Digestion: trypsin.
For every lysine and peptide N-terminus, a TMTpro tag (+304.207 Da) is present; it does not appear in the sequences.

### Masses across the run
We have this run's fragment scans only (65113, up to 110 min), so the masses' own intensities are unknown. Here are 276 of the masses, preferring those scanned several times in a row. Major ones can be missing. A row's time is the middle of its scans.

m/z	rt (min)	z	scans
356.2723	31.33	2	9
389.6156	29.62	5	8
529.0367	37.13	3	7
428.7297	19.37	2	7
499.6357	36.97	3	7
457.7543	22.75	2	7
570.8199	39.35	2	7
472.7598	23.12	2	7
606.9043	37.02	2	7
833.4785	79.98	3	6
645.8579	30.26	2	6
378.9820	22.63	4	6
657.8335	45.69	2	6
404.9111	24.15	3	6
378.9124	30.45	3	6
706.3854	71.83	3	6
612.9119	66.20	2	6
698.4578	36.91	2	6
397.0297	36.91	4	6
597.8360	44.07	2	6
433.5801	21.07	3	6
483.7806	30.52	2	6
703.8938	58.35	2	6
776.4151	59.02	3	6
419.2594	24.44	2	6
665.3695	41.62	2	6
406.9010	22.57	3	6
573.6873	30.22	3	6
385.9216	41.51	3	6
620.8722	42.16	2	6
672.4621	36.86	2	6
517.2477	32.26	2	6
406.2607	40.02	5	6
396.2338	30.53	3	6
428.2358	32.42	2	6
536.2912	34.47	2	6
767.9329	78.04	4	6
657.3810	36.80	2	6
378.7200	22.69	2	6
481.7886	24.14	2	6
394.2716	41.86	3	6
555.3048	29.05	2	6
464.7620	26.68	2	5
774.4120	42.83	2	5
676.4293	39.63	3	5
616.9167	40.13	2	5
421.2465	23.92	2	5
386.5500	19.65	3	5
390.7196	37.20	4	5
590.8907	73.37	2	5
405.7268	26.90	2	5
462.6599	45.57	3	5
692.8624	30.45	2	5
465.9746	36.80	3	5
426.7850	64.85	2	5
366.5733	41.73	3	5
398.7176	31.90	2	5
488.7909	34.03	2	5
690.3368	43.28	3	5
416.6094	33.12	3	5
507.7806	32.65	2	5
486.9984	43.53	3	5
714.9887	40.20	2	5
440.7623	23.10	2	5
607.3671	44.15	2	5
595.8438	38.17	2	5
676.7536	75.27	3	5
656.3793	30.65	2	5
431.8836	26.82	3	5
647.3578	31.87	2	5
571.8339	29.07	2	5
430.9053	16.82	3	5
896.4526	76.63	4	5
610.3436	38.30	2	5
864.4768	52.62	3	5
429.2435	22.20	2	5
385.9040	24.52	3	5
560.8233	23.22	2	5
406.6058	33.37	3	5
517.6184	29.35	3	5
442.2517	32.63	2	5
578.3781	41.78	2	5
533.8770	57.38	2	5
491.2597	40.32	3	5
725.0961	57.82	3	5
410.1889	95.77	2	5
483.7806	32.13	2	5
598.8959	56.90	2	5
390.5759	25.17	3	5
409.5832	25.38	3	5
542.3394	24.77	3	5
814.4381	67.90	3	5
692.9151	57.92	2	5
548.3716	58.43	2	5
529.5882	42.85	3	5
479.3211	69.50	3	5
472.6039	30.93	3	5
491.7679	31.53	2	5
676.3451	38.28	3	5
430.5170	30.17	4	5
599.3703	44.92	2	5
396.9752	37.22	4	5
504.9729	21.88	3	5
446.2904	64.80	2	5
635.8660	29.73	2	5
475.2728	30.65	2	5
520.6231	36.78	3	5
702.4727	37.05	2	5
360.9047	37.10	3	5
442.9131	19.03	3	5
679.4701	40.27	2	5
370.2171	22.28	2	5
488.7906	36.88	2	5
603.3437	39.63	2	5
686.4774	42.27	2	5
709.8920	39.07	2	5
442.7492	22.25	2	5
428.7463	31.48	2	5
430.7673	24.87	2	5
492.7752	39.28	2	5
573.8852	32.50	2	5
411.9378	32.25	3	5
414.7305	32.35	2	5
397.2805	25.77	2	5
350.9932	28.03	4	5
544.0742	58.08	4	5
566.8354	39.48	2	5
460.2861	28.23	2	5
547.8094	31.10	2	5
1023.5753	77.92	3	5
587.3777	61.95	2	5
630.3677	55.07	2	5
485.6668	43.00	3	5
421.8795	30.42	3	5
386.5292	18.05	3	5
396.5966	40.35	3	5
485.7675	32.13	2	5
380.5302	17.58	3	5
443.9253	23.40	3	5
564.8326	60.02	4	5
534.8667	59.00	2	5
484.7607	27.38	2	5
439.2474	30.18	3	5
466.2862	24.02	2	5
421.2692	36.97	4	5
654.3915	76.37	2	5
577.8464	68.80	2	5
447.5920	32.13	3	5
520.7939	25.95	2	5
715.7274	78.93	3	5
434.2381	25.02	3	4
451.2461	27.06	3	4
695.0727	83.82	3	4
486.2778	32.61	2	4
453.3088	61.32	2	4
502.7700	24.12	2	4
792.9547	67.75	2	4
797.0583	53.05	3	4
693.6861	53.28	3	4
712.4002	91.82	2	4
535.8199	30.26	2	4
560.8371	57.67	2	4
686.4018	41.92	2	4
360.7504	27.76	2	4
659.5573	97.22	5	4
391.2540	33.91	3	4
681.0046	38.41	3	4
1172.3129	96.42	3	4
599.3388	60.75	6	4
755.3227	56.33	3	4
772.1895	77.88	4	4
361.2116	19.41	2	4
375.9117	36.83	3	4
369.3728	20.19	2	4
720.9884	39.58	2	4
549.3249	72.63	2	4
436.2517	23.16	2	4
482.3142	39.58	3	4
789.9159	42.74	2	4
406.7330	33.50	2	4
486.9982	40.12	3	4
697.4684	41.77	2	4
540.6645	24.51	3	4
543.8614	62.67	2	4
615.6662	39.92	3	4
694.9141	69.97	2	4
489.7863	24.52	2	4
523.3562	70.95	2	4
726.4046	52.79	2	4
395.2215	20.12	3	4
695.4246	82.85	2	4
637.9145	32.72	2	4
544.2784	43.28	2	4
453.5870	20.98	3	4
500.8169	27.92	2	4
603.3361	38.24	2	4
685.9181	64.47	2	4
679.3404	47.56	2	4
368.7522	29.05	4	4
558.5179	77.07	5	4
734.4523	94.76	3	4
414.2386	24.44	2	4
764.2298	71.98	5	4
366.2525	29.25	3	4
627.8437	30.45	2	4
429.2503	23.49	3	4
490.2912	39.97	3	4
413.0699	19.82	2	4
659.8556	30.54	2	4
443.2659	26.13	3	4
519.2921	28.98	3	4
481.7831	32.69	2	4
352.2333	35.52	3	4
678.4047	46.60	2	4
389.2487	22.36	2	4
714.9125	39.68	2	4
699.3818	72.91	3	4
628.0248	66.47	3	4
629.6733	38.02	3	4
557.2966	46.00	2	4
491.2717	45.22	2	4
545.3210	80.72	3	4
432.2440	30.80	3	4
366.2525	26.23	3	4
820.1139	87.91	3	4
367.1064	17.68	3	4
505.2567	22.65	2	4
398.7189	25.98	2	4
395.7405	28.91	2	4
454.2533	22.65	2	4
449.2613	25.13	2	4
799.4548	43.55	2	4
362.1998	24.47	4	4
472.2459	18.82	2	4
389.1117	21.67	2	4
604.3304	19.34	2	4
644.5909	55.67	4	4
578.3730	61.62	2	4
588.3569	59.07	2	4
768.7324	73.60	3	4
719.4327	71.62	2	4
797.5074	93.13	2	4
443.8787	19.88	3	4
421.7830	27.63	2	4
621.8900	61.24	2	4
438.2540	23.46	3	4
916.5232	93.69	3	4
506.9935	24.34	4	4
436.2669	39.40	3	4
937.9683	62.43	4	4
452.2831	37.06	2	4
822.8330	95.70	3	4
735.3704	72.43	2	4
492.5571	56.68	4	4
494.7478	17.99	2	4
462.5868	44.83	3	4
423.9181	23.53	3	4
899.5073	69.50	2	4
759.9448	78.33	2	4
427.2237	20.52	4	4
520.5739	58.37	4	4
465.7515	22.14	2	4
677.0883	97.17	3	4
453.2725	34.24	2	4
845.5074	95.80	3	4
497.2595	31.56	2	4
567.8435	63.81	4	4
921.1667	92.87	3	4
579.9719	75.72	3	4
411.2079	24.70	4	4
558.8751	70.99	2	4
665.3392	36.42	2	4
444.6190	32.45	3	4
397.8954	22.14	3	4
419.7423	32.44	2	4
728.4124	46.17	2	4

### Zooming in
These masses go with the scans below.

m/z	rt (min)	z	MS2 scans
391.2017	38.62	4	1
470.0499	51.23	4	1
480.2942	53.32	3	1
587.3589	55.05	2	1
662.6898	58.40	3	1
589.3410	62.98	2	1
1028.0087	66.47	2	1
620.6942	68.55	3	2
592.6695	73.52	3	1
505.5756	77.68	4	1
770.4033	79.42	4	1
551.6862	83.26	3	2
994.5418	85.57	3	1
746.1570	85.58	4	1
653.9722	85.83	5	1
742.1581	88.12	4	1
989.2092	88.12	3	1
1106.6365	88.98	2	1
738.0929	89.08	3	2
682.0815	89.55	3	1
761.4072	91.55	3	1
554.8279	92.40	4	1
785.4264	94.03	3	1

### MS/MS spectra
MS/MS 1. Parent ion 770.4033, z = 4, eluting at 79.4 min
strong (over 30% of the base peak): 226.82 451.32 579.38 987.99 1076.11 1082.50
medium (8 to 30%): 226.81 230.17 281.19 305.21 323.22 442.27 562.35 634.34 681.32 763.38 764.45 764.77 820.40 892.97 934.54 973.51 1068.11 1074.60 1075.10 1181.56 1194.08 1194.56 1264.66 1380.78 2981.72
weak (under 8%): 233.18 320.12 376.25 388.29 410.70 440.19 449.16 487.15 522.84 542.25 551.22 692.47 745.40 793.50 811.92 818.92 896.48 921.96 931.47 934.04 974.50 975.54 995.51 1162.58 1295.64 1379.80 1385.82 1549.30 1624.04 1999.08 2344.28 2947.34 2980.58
Explained peaks: 451.32 y1 | 579.38 y2 | 692.47 y3 | 892.97 y13^2 | 376.25 b1 | 634.34 b3 | 763.38 b4 | 820.40 b5 | 1082.50 b7 | 1181.56 b8 | 987.99 b15^2 | 1194.08 b19^2 | 562.35 y2-NH3 | 921.96 b14-H2O^2 | 320.12 internal GFD | 440.19 internal TSHN | 449.16 internal EGFD | 305.21 tag ion
Interpretation: AEEEGFDVILQTSHNPAEDLQK (99%)

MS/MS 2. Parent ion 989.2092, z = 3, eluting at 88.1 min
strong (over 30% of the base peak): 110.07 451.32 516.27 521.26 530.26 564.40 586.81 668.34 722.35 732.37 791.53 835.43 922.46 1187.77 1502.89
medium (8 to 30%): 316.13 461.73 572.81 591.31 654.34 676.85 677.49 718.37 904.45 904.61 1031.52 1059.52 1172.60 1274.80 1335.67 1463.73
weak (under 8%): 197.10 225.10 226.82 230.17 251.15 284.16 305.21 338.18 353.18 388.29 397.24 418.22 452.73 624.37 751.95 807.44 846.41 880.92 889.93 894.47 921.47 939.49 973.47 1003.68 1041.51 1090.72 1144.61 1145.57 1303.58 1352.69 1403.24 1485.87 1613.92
Explained peaks: 451.32 y1 | 564.40 y2 | 677.49 y3 | 791.53 y4 | 904.61 y5 | 1003.68 y6 | 1090.72 y7 | 1187.77 y8 | 1274.80 y9 | 1502.89 y11 | 751.95 y11^2 | 591.31 b3 | 722.35 b4 | 835.43 b5 | 922.46 b6 | 1059.52 b7 | 530.26 b7^2 | 1172.60 b8 | 586.81 b8^2 | 1335.67 b9 | 668.34 b9^2 | 1463.73 b10 | 732.37 b10^2 | 846.41 b12^2 | 889.93 b13^2 | 1485.87 y11-NH3 | 1613.92 y12-NH3 | 904.45 b6-H2O | 1041.51 b7-H2O | 521.26 b7-H2O^2 | 880.92 b13-H2O^2 | 973.47 b15-NH3^2 | 894.47 a6 | 1031.52 a7 | 1144.61 a8 | 197.10 internal SH-CO | 225.10 internal SH | 251.15 internal HL | 284.16 internal PSV | 316.13 internal PMS | 338.18 internal ISH | 397.24 internal PSVL | 624.37 internal PSVLNL | 110.07 imm H | 305.21 tag ion
Interpretation: GNDMISHLYQPMSPSVLNLIK (99%)

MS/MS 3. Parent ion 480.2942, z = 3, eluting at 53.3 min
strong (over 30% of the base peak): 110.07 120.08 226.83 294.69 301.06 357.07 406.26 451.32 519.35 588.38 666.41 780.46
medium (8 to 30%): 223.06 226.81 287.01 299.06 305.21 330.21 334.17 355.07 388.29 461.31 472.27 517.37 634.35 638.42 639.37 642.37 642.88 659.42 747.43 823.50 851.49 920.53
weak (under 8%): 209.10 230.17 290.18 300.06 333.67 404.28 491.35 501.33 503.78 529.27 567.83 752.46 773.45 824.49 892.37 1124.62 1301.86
Explained peaks: 451.32 y1 | 588.38 y2 | 294.69 y2^2 | 659.42 y3 | 330.21 y3^2 | 773.45 y4 | 920.53 y5 | 406.26 b1 | 519.35 b2 | 666.41 b3 | 780.46 b4 | 851.49 b5 | 501.33 b2-H2O | 491.35 a2 | 638.42 a3 | 752.46 a4 | 823.50 a5 | 209.10 internal AH | 110.07 imm H | 120.08 imm F | 305.21 tag ion
Interpretation: TIFNAHK (99%)

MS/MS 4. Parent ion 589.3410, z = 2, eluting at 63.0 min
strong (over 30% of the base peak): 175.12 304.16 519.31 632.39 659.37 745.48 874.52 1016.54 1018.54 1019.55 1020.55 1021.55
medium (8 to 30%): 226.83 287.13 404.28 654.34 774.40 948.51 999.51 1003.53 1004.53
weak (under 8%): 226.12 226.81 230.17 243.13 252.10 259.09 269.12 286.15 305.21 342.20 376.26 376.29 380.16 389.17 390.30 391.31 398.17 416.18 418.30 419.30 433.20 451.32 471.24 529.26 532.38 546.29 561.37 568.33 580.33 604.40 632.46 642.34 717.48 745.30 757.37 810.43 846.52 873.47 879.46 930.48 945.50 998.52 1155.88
Explained peaks: 175.12 y1 | 304.16 y2 | 433.20 y3 | 546.29 y4 | 659.37 y5 | 774.40 y6 | 404.28 b1 | 519.31 b2 | 632.39 b3 | 745.48 b4 | 874.52 b5 | 286.15 y2-H2O | 287.13 y2-NH3 | 416.18 y3-NH3 | 529.26 y4-NH3 | 642.34 y5-NH3 | 757.37 y6-NH3 | 376.29 a1 | 604.40 a3 | 717.48 a4 | 846.52 a5 | 580.33 precursor-H2O^2 | 243.13 internal LE | 259.09 internal EE | 342.20 internal DLL | 471.24 internal DLLE | 305.21 tag ion
Interpretation: VDLLEER (90%) / VDIIEER (5%)

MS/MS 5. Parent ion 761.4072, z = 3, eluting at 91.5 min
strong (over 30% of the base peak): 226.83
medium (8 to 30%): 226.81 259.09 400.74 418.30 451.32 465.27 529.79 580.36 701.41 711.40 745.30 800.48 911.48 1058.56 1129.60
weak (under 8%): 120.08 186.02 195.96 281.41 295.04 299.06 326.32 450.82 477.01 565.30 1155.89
Explained peaks: 451.32 y1 | 580.36 y2 | 711.40 y3 | 911.48 y5 | 418.30 b1 | 701.41 b4 | 800.48 b5 | 1058.56 b7 | 1129.60 b8
Interpretation: LPDAVEEAIEAEMEK (99%)

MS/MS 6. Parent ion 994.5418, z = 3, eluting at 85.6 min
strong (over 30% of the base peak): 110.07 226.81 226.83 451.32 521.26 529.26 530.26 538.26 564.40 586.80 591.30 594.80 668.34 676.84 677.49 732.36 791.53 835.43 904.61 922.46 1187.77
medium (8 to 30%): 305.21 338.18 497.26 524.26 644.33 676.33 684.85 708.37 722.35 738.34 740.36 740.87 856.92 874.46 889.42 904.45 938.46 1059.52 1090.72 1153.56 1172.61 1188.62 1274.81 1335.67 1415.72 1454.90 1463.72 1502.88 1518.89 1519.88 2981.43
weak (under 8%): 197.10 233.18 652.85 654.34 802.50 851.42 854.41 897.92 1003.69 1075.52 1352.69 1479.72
Against scan 2, this peptide measures about 16.00 Da heavier. Shared peaks include scan 2's y2, y3, y4, y5, y6, y7, y8 and y9. Moved by the same mass, divided by the ion's charge: that scan's b12^2 to 854.41, b13^2 to 897.92, y11 to 1518.89.
Explained peaks: 451.32 y1 | 564.40 y2 | 677.49 y3 | 791.53 y4 | 904.61 y5 | 1003.69 y6 | 1090.72 y7 | 1187.77 y8 | 1274.81 y9 | 1518.89 y11 | 591.30 b3 | 722.35 b4 | 835.43 b5 | 922.46 b6 | 1059.52 b7 | 530.26 b7^2 | 1172.61 b8 | 586.80 b8^2 | 1335.67 b9 | 668.34 b9^2 | 1463.72 b10 | 732.36 b10^2 | 854.41 b12^2 | 897.92 b13^2 | 1454.90 y11-CH4SO | 904.45 b6-H2O | 521.26 b7-H2O^2 | 889.42 b13-NH3^2 | 338.18 internal ISH | 110.07 imm H | 305.21 tag ion
Interpretation: GNDMISHLYQPM(ox)SPSVLNLIK (99%)

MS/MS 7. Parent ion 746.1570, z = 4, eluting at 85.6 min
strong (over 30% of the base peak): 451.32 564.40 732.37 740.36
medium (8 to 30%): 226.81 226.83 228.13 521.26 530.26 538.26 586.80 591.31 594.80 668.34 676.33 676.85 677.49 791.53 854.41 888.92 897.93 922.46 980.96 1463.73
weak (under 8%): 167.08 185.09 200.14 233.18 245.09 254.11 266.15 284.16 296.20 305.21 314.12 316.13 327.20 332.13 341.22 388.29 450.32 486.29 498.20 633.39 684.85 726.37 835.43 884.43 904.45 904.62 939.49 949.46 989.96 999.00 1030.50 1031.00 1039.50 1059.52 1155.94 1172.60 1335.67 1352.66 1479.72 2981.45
Same neutral mass as scan 6, at another charge and at about the same time. Recurring here: that scan's b10^2, b12^2, b13^2, y1, y2, y3, y4 and y5.
Explained peaks: 451.32 y1 | 564.40 y2 | 677.49 y3 | 791.53 y4 | 904.62 y5 | 591.31 b3 | 835.43 b5 | 922.46 b6 | 1059.52 b7 | 530.26 b7^2 | 1172.60 b8 | 586.80 b8^2 | 1335.67 b9 | 668.34 b9^2 | 1463.73 b10 | 732.37 b10^2 | 854.41 b12^2 | 897.93 b13^2 | 989.96 b15^2 | 1039.50 b16^2 | 904.45 b6-H2O | 521.26 b7-H2O^2 | 888.92 b13-H2O^2 | 980.96 b15-H2O^2 | 1030.50 b16-H2O^2 | 1031.00 b16-NH3^2 | 167.08 internal SP-H2O | 185.09 internal SP | 200.14 internal LN-CO | 228.13 internal LN | 245.09 internal PM(ox) | 266.15 internal PSV-H2O | 284.16 internal PSV | 314.12 internal PM(ox)S-H2O | 327.20 internal VLN | 332.13 internal PM(ox)S | 341.22 internal LNL | 305.21 tag ion
Interpretation: GNDMISHLYQPM(ox)SPSVLNLIK (99%)

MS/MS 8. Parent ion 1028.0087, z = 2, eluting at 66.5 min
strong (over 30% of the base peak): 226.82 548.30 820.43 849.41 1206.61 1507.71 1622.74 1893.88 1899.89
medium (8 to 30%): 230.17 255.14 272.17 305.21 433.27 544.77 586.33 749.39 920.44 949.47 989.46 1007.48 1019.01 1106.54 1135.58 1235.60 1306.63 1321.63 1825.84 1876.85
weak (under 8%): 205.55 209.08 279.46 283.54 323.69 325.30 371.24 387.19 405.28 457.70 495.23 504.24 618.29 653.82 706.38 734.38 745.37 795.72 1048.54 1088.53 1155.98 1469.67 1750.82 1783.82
Explained peaks: 272.17 y2 | 371.24 y3 | 586.33 y5 | 749.39 y6 | 820.43 y7 | 949.47 y8 | 1048.54 y9 | 1135.58 y10 | 1206.61 y11 | 1321.63 y12 | 1507.71 y13 | 1622.74 y14 | 433.27 b1 | 548.30 b2 | 734.38 b3 | 849.41 b4 | 920.44 b5 | 1007.48 b6 | 1106.54 b7 | 1306.63 b9 | 255.14 y2-NH3 | 989.46 b6-H2O | 1088.53 b7-H2O | 405.28 a1 | 706.38 a3 | 1019.01 precursor-H2O^2 | 387.19 internal ASVE | 305.21 tag ion
Interpretation: QDWDASVEAYSQVPR (99%)

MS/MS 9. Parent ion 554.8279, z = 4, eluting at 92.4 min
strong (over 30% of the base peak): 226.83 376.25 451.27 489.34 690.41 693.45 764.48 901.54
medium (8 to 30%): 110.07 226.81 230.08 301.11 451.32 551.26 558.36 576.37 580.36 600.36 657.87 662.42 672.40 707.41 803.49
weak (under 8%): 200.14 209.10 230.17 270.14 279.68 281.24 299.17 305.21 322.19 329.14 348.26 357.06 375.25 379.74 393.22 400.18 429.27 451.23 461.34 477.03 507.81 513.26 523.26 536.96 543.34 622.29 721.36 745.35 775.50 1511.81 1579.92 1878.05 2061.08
Explained peaks: 451.32 y1 | 580.36 y2 | 693.45 y3 | 764.48 y4 | 901.54 y5 | 451.27 y5^2 | 507.81 y6^2 | 543.34 y7^2 | 600.36 y8^2 | 657.87 y9^2 | 707.41 y10^2 | 376.25 b1 | 489.34 b2 | 576.37 b3 | 690.41 b4 | 803.49 b5 | 558.36 b3-H2O | 672.40 b4-H2O | 348.26 a1 | 461.34 a2 | 662.42 a4 | 775.50 a5 | 209.10 internal HA | 230.08 internal DN | 299.17 internal NAI | 301.11 internal DNA | 322.19 internal AIH | 329.14 internal VDN | 393.22 internal AIHA | 400.18 internal VDNA | 110.07 imm H | 305.21 tag ion
Interpretation: ALSNIVDNAIHALEK (99%)

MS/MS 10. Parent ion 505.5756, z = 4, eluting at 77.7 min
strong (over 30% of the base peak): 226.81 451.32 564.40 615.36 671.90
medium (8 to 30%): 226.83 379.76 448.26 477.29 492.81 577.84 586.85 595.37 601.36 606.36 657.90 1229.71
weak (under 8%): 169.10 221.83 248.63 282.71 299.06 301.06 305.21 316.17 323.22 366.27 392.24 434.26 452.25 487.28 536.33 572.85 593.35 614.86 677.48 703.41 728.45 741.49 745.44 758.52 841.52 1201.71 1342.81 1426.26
Explained peaks: 451.32 y1 | 564.40 y2 | 282.71 y2^2 | 677.48 y3 | 323.22 b3^2 | 758.52 b4 | 379.76 b4^2 | 492.81 b6^2 | 536.33 b7^2 | 586.85 b8^2 | 1229.71 b9 | 615.36 b9^2 | 1342.81 b10 | 671.90 b10^2 | 728.45 b11^2 | 741.49 b4-NH3 | 577.84 b8-H2O^2 | 606.36 b9-H2O^2 | 305.21 tag ion
Interpretation: RLAIPESTGLLIK (99%)

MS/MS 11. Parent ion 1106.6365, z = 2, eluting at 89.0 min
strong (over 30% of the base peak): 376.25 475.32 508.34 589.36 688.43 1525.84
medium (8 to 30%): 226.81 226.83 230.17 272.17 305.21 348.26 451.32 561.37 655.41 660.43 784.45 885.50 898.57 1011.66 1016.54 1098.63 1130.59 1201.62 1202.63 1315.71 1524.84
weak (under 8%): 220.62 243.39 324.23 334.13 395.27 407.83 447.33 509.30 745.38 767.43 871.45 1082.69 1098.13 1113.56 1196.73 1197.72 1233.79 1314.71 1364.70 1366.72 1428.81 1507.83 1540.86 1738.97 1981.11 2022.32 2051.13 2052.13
Explained peaks: 451.32 y1 | 508.34 y2 | 655.41 y3 | 784.45 y4 | 885.50 y5 | 1016.54 y6 | 1130.59 y7 | 1201.62 y8 | 1314.71 y9 | 1524.84 y11 | 376.25 b1 | 475.32 b2 | 589.36 b3 | 688.43 b4 | 898.57 b6 | 1011.66 b7 | 1082.69 b8 | 1196.73 b9 | 1428.81 b11 | 767.43 y4-NH3 | 1113.56 y7-NH3 | 348.26 a1 | 447.33 a2 | 561.37 a3 | 660.43 a4 | 1098.13 precursor-NH3^2 | 324.23 internal PLL | 395.27 internal PLLA | 305.21 tag ion | 1098.63 precursor-NH3^2+i | 1202.63 y8+i | 1315.71 y9+i
Interpretation: AVNVPLLANMTEFGK (99%)

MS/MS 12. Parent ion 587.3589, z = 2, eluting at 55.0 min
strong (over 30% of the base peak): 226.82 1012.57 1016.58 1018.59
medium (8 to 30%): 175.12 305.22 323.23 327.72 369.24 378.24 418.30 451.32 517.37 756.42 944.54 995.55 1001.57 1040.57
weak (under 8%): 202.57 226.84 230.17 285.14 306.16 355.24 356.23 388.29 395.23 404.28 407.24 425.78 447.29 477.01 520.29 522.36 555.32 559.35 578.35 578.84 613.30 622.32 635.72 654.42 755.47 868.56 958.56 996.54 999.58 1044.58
Explained peaks: 175.12 y1 | 306.16 y2 | 520.29 y4 | 756.42 y6 | 418.30 b1 | 517.37 b2 | 654.42 b3 | 755.47 b4 | 378.24 b4^2 | 868.56 b5 | 369.24 b4-H2O^2 | 425.78 b5-H2O^2 | 578.35 precursor-H2O^2 | 578.84 precursor-NH3^2 | 305.22 tag ion
Interpretation: LVHTLMR (99%)

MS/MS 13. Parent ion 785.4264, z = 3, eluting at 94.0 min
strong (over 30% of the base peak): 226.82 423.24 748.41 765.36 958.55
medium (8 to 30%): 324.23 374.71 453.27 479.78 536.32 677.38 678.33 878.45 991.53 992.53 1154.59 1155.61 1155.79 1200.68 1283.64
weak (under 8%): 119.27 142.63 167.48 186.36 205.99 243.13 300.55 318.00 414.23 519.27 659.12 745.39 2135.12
Explained peaks: 678.33 y5 | 765.36 y6 | 878.45 y7 | 991.53 y8 | 1154.59 y9 | 1283.64 y10 | 677.38 b4 | 748.41 b5 | 958.55 b7 | 1200.68 b9 | 243.13 internal LE | 324.23 internal PLL | 453.27 internal PLLE | 992.53 y8+i
Interpretation: VSADAPLLEYLISFNQNR (99%)

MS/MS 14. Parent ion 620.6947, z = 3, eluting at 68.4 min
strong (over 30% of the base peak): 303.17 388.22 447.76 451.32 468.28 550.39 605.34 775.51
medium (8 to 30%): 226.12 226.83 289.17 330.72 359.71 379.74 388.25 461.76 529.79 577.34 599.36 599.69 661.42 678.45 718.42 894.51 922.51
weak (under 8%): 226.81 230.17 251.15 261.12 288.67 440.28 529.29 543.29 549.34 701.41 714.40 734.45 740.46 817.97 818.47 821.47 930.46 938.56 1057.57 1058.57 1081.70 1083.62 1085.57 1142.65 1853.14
Explained peaks: 451.32 y1 | 550.39 y2 | 678.45 y3 | 388.25 y4^2 | 938.56 y5 | 1142.65 y7 | 468.28 b1 | 605.34 b2 | 303.17 b2^2 | 718.42 b3 | 359.71 b3^2 | 388.22 b4^2 | 922.51 b5 | 461.76 b5^2 | 1085.57 b6 | 543.29 b6^2 | 661.42 y3-NH3 | 379.74 y4-NH3^2 | 440.28 a1 | 577.34 a2 | 894.51 a5 | 1057.57 a6 | 226.12 internal PQ | 251.15 internal HL | 261.12 internal YP | 1058.57 a6+i
Interpretation: YHLGFYPQVK (99%)

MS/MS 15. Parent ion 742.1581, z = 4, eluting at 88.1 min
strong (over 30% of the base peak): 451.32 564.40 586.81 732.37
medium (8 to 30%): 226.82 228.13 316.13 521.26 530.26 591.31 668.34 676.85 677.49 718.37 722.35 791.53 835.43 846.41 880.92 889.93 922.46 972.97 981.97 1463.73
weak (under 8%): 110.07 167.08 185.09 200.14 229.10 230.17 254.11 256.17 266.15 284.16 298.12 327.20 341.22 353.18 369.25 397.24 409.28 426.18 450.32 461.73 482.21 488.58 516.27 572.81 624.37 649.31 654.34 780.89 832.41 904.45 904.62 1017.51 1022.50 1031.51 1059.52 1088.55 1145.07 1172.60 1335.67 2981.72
Same neutral mass as scan 2, in a different charge state and at about the same time. Recurring here: that scan's b10^2, b12^2, b13^2, y1, y2, y3, y4 and y5.
Explained peaks: 451.32 y1 | 564.40 y2 | 677.49 y3 | 791.53 y4 | 904.62 y5 | 591.31 b3 | 722.35 b4 | 835.43 b5 | 922.46 b6 | 1059.52 b7 | 530.26 b7^2 | 1172.60 b8 | 586.81 b8^2 | 1335.67 b9 | 668.34 b9^2 | 1463.73 b10 | 732.37 b10^2 | 780.89 b11^2 | 846.41 b12^2 | 889.93 b13^2 | 981.97 b15^2 | 1031.51 b16^2 | 1145.07 b18^2 | 904.45 b6-H2O | 521.26 b7-H2O^2 | 880.92 b13-H2O^2 | 972.97 b15-H2O^2 | 1022.50 b16-H2O^2 | 167.08 internal SP-H2O | 185.09 internal SP | 200.14 internal LN-CO | 228.13 internal LN | 229.10 internal PM | 266.15 internal PSV-H2O | 284.16 internal PSV | 298.12 internal PMS-H2O | 316.13 internal PMS | 327.20 internal VLN | 341.22 internal LNL | 397.24 internal PSVL | 624.37 internal PSVLNL | 110.07 imm H
Interpretation: GNDMISHLYQPMSPSVLNLIK (99%)

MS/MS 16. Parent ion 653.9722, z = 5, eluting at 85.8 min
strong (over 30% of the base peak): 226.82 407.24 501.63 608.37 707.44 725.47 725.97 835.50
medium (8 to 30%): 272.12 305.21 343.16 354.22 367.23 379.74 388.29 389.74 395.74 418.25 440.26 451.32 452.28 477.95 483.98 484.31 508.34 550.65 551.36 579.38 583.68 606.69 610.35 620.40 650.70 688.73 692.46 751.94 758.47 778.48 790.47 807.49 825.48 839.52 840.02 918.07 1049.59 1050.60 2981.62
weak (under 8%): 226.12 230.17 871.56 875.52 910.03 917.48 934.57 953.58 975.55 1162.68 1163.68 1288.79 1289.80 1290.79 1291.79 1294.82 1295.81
Explained peaks: 451.32 y1 | 508.34 y2 | 367.23 y4^2 | 790.47 y5 | 395.74 y5^2 | 610.35 b5^2 | 407.24 b5^3 | 440.26 b6^3 | 477.95 b7^3 | 751.94 b8^2 | 501.63 b8^3 | 825.48 b9^2 | 550.65 b9^3 | 583.68 b10^3 | 975.55 b12^2 | 650.70 b12^3 | 343.16 internal ENV | 305.21 tag ion
Interpretation: ETKHDVIAFVSNLAENVGPQGK (98%)
Probable second peptide in the scan: FVGVAGVDLPLKDLQK (4+, m/z 653.66): 579.38 y2 | 608.37 b3 | 692.46 y3 | 707.44 b4 | 778.48 b5 | 807.49 y4 | 835.50 b6 | 934.57 b7 | 1049.59 b8 | 1162.68 b9

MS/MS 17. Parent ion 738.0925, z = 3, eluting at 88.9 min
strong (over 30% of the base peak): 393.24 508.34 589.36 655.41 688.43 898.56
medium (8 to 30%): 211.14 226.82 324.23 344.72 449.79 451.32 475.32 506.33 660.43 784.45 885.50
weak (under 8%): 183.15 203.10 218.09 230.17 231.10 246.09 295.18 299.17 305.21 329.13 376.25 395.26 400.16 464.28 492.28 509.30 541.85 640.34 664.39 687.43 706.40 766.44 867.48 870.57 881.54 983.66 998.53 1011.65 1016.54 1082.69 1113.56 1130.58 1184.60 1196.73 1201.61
Same neutral mass as scan 11, at another charge and at about the same time. Shared peaks include scan 11's y1, y2, y3, y4, y5, y6, y7 and y8.
Explained peaks: 451.32 y1 | 508.34 y2 | 655.41 y3 | 784.45 y4 | 885.50 y5 | 1016.54 y6 | 1130.58 y7 | 1201.61 y8 | 376.25 b1 | 475.32 b2 | 589.36 b3 | 688.43 b4 | 898.56 b6 | 1011.65 b7 | 1082.69 b8 | 1196.73 b9 | 766.44 y4-H2O | 867.48 y5-H2O | 998.53 y6-H2O | 1113.56 y7-NH3 | 1184.60 y8-NH3 | 881.54 b6-NH3 | 660.43 a4 | 870.57 a6 | 983.66 a7 | 183.15 internal PL-CO | 203.10 internal TE-CO | 211.14 internal PL | 218.09 internal NM-CO | 231.10 internal TE | 246.09 internal NM | 299.17 internal LAN | 324.23 internal PLL | 395.26 internal PLLA | 509.30 internal PLLAN | 640.34 internal PLLANM | 305.21 tag ion
Interpretation: AVNVPLLANMTEFGK (99%)

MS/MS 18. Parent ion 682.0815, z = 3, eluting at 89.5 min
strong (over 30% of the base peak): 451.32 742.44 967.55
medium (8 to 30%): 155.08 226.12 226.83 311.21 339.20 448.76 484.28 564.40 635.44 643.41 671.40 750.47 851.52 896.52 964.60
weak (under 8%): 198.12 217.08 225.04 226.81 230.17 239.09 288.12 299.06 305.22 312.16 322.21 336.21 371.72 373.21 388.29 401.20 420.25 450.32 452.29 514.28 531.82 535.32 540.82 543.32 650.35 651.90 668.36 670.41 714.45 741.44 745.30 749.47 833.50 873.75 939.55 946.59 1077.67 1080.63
Explained peaks: 451.32 y1 | 564.40 y2 | 635.44 y3 | 750.47 y4 | 851.52 y5 | 964.60 y6 | 651.90 y10^2 | 671.40 b4 | 742.44 b5 | 896.52 b7 | 967.55 b8 | 1080.63 b9 | 833.50 y5-H2O | 946.59 y6-H2O | 643.41 a4 | 714.45 a5 | 939.55 a8 | 155.08 internal PG | 217.08 internal TD | 226.12 internal APG | 288.12 internal TDA | 339.20 internal GIAP | 401.20 internal LTDA | 452.29 internal PGAIL | 305.22 tag ion
Interpretation: VN(-nh3)GIAPGAILTDALK (70%)

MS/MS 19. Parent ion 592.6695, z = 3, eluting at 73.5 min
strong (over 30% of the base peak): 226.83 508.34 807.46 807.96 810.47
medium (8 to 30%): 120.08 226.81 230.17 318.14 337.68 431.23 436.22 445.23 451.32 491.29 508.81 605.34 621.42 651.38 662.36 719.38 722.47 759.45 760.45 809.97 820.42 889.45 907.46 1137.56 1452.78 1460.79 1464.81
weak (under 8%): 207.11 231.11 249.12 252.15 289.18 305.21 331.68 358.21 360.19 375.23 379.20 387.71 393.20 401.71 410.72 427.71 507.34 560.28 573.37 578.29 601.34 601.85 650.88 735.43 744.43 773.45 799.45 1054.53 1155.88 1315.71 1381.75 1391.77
Explained peaks: 451.32 y1 | 508.34 y2 | 621.42 y3 | 722.47 y4 | 491.29 b1 | 605.34 b2 | 662.36 b3 | 719.38 b4 | 820.42 b5 | 907.46 b6 | 1054.53 b7 | 889.45 b6-H2O | 1137.56 b8-H2O | 120.08 imm F | 305.21 tag ion
Interpretation: WNGGTSFTLGK (99%)

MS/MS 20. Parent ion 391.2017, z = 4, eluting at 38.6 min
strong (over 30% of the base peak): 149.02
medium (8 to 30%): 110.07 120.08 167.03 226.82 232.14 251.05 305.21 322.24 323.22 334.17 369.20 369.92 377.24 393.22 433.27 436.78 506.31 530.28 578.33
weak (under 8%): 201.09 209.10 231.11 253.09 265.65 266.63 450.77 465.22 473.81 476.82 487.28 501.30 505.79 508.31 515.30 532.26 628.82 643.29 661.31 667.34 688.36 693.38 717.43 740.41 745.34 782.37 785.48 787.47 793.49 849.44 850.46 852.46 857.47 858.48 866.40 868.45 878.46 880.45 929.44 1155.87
Explained peaks: 393.22 y3 | 530.28 y4 | 265.65 y4^2 | 667.34 y5 | 334.17 y5^2 | 782.37 y6 | 929.44 y7 | 465.22 y7^2 | 433.27 b1 | 487.28 b2-NH3 | 110.07 imm H | 120.08 imm F | 305.21 tag ion
Interpretation: QAEFDHHAFR (99%)

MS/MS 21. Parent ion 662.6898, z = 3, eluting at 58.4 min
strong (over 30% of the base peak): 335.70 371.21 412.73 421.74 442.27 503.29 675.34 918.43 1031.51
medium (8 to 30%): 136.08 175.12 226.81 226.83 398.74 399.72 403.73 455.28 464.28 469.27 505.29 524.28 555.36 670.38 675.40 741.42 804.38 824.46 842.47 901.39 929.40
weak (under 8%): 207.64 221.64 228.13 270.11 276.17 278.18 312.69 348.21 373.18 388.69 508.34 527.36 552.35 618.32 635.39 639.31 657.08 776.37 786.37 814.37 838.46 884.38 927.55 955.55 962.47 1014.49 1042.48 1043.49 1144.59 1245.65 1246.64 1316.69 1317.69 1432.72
Explained peaks: 175.12 y1 | 276.17 y2 | 503.29 y4 | 618.32 y5 | 675.34 y6 | 804.38 y7 | 918.43 y8 | 1031.51 y9 | 1144.59 y10 | 1245.65 y11 | 1316.69 y12 | 442.27 b1 | 221.64 b1^2 | 555.36 b2 | 278.18 b2^2 | 670.38 b3 | 335.70 b3^2 | 741.42 b4 | 371.21 b4^2 | 842.47 b5 | 421.74 b5^2 | 955.55 b6 | 373.18 y3-NH3 | 786.37 y7-H2O | 901.39 y8-NH3 | 1014.49 y9-NH3 | 824.46 b5-H2O | 412.73 b5-H2O^2 | 469.27 b6-H2O^2 | 527.36 a2 | 228.13 internal IN | 1317.69 y12+i
Interpretation: HLN(deam)ATIINEGDINTR (99%)

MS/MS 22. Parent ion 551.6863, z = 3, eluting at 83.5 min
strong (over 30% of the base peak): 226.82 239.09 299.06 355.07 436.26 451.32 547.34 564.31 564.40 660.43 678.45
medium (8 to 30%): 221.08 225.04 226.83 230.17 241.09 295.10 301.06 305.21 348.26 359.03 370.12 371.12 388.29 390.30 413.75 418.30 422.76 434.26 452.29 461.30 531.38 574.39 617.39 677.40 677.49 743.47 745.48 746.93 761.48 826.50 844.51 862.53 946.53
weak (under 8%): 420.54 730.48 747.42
Explained peaks: 451.32 y1 | 564.40 y2 | 678.45 y3 | 434.26 b1 | 547.34 b2 | 660.43 b3 | 761.48 b4 | 862.53 b5 | 743.47 b4-H2O | 844.51 b5-H2O | 305.21 tag ion
Interpretation: ELLTTLNLK (99%)

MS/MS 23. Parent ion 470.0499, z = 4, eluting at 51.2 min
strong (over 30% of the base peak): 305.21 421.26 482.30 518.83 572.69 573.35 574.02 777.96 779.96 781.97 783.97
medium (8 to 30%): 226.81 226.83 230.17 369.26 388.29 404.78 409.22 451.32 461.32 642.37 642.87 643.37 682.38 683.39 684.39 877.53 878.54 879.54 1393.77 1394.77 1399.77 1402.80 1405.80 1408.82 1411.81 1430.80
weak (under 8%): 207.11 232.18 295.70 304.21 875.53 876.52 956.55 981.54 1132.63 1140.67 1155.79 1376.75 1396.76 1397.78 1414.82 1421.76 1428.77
Explained peaks: 451.32 y1 | 304.21 y2^2 | 421.26 y4^2 | 956.55 y5 | 1140.67 y7 | 369.26 b1^2 | 404.78 b2^2 | 461.32 b3^2 | 518.83 b4^2 | 295.70 y2-NH3^2 | 305.21 tag ion
Interpretation: KAIDSFRK (99%)

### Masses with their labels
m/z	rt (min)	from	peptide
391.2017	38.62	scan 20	QAEFDHHAFR
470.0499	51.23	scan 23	KAIDSFRK
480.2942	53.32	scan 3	TIFNAHK
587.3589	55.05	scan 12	LVHTLMR
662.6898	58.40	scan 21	HLN(deam)ATIINEGDINTR
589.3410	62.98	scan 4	VDLLEER
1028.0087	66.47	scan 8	QDWDASVEAYSQVPR
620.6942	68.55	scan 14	YHLGFYPQVK
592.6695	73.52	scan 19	WNGGTSFTLGK
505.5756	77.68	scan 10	RLAIPESTGLLIK
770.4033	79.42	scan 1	AEEEGFDVILQTSHNPAEDLQK
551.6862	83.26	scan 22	ELLTTLNLK
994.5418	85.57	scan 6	GNDMISHLYQPM(ox)SPSVLNLIK
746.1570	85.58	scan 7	GNDMISHLYQPM(ox)SPSVLNLIK
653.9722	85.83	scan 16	ETKHDVIAFVSNLAENVGPQGK
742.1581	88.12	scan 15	GNDMISHLYQPMSPSVLNLIK
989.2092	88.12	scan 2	GNDMISHLYQPMSPSVLNLIK
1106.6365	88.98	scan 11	AVNVPLLANMTEFGK
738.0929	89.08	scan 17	AVNVPLLANMTEFGK
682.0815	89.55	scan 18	VN(-nh3)GIAPGAILTDALK (uncertain)
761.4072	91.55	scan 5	LPDAVEEAIEAEMEK
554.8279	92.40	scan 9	ALSNIVDNAIHALEK
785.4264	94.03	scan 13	VSADAPLLEYLISFNQNR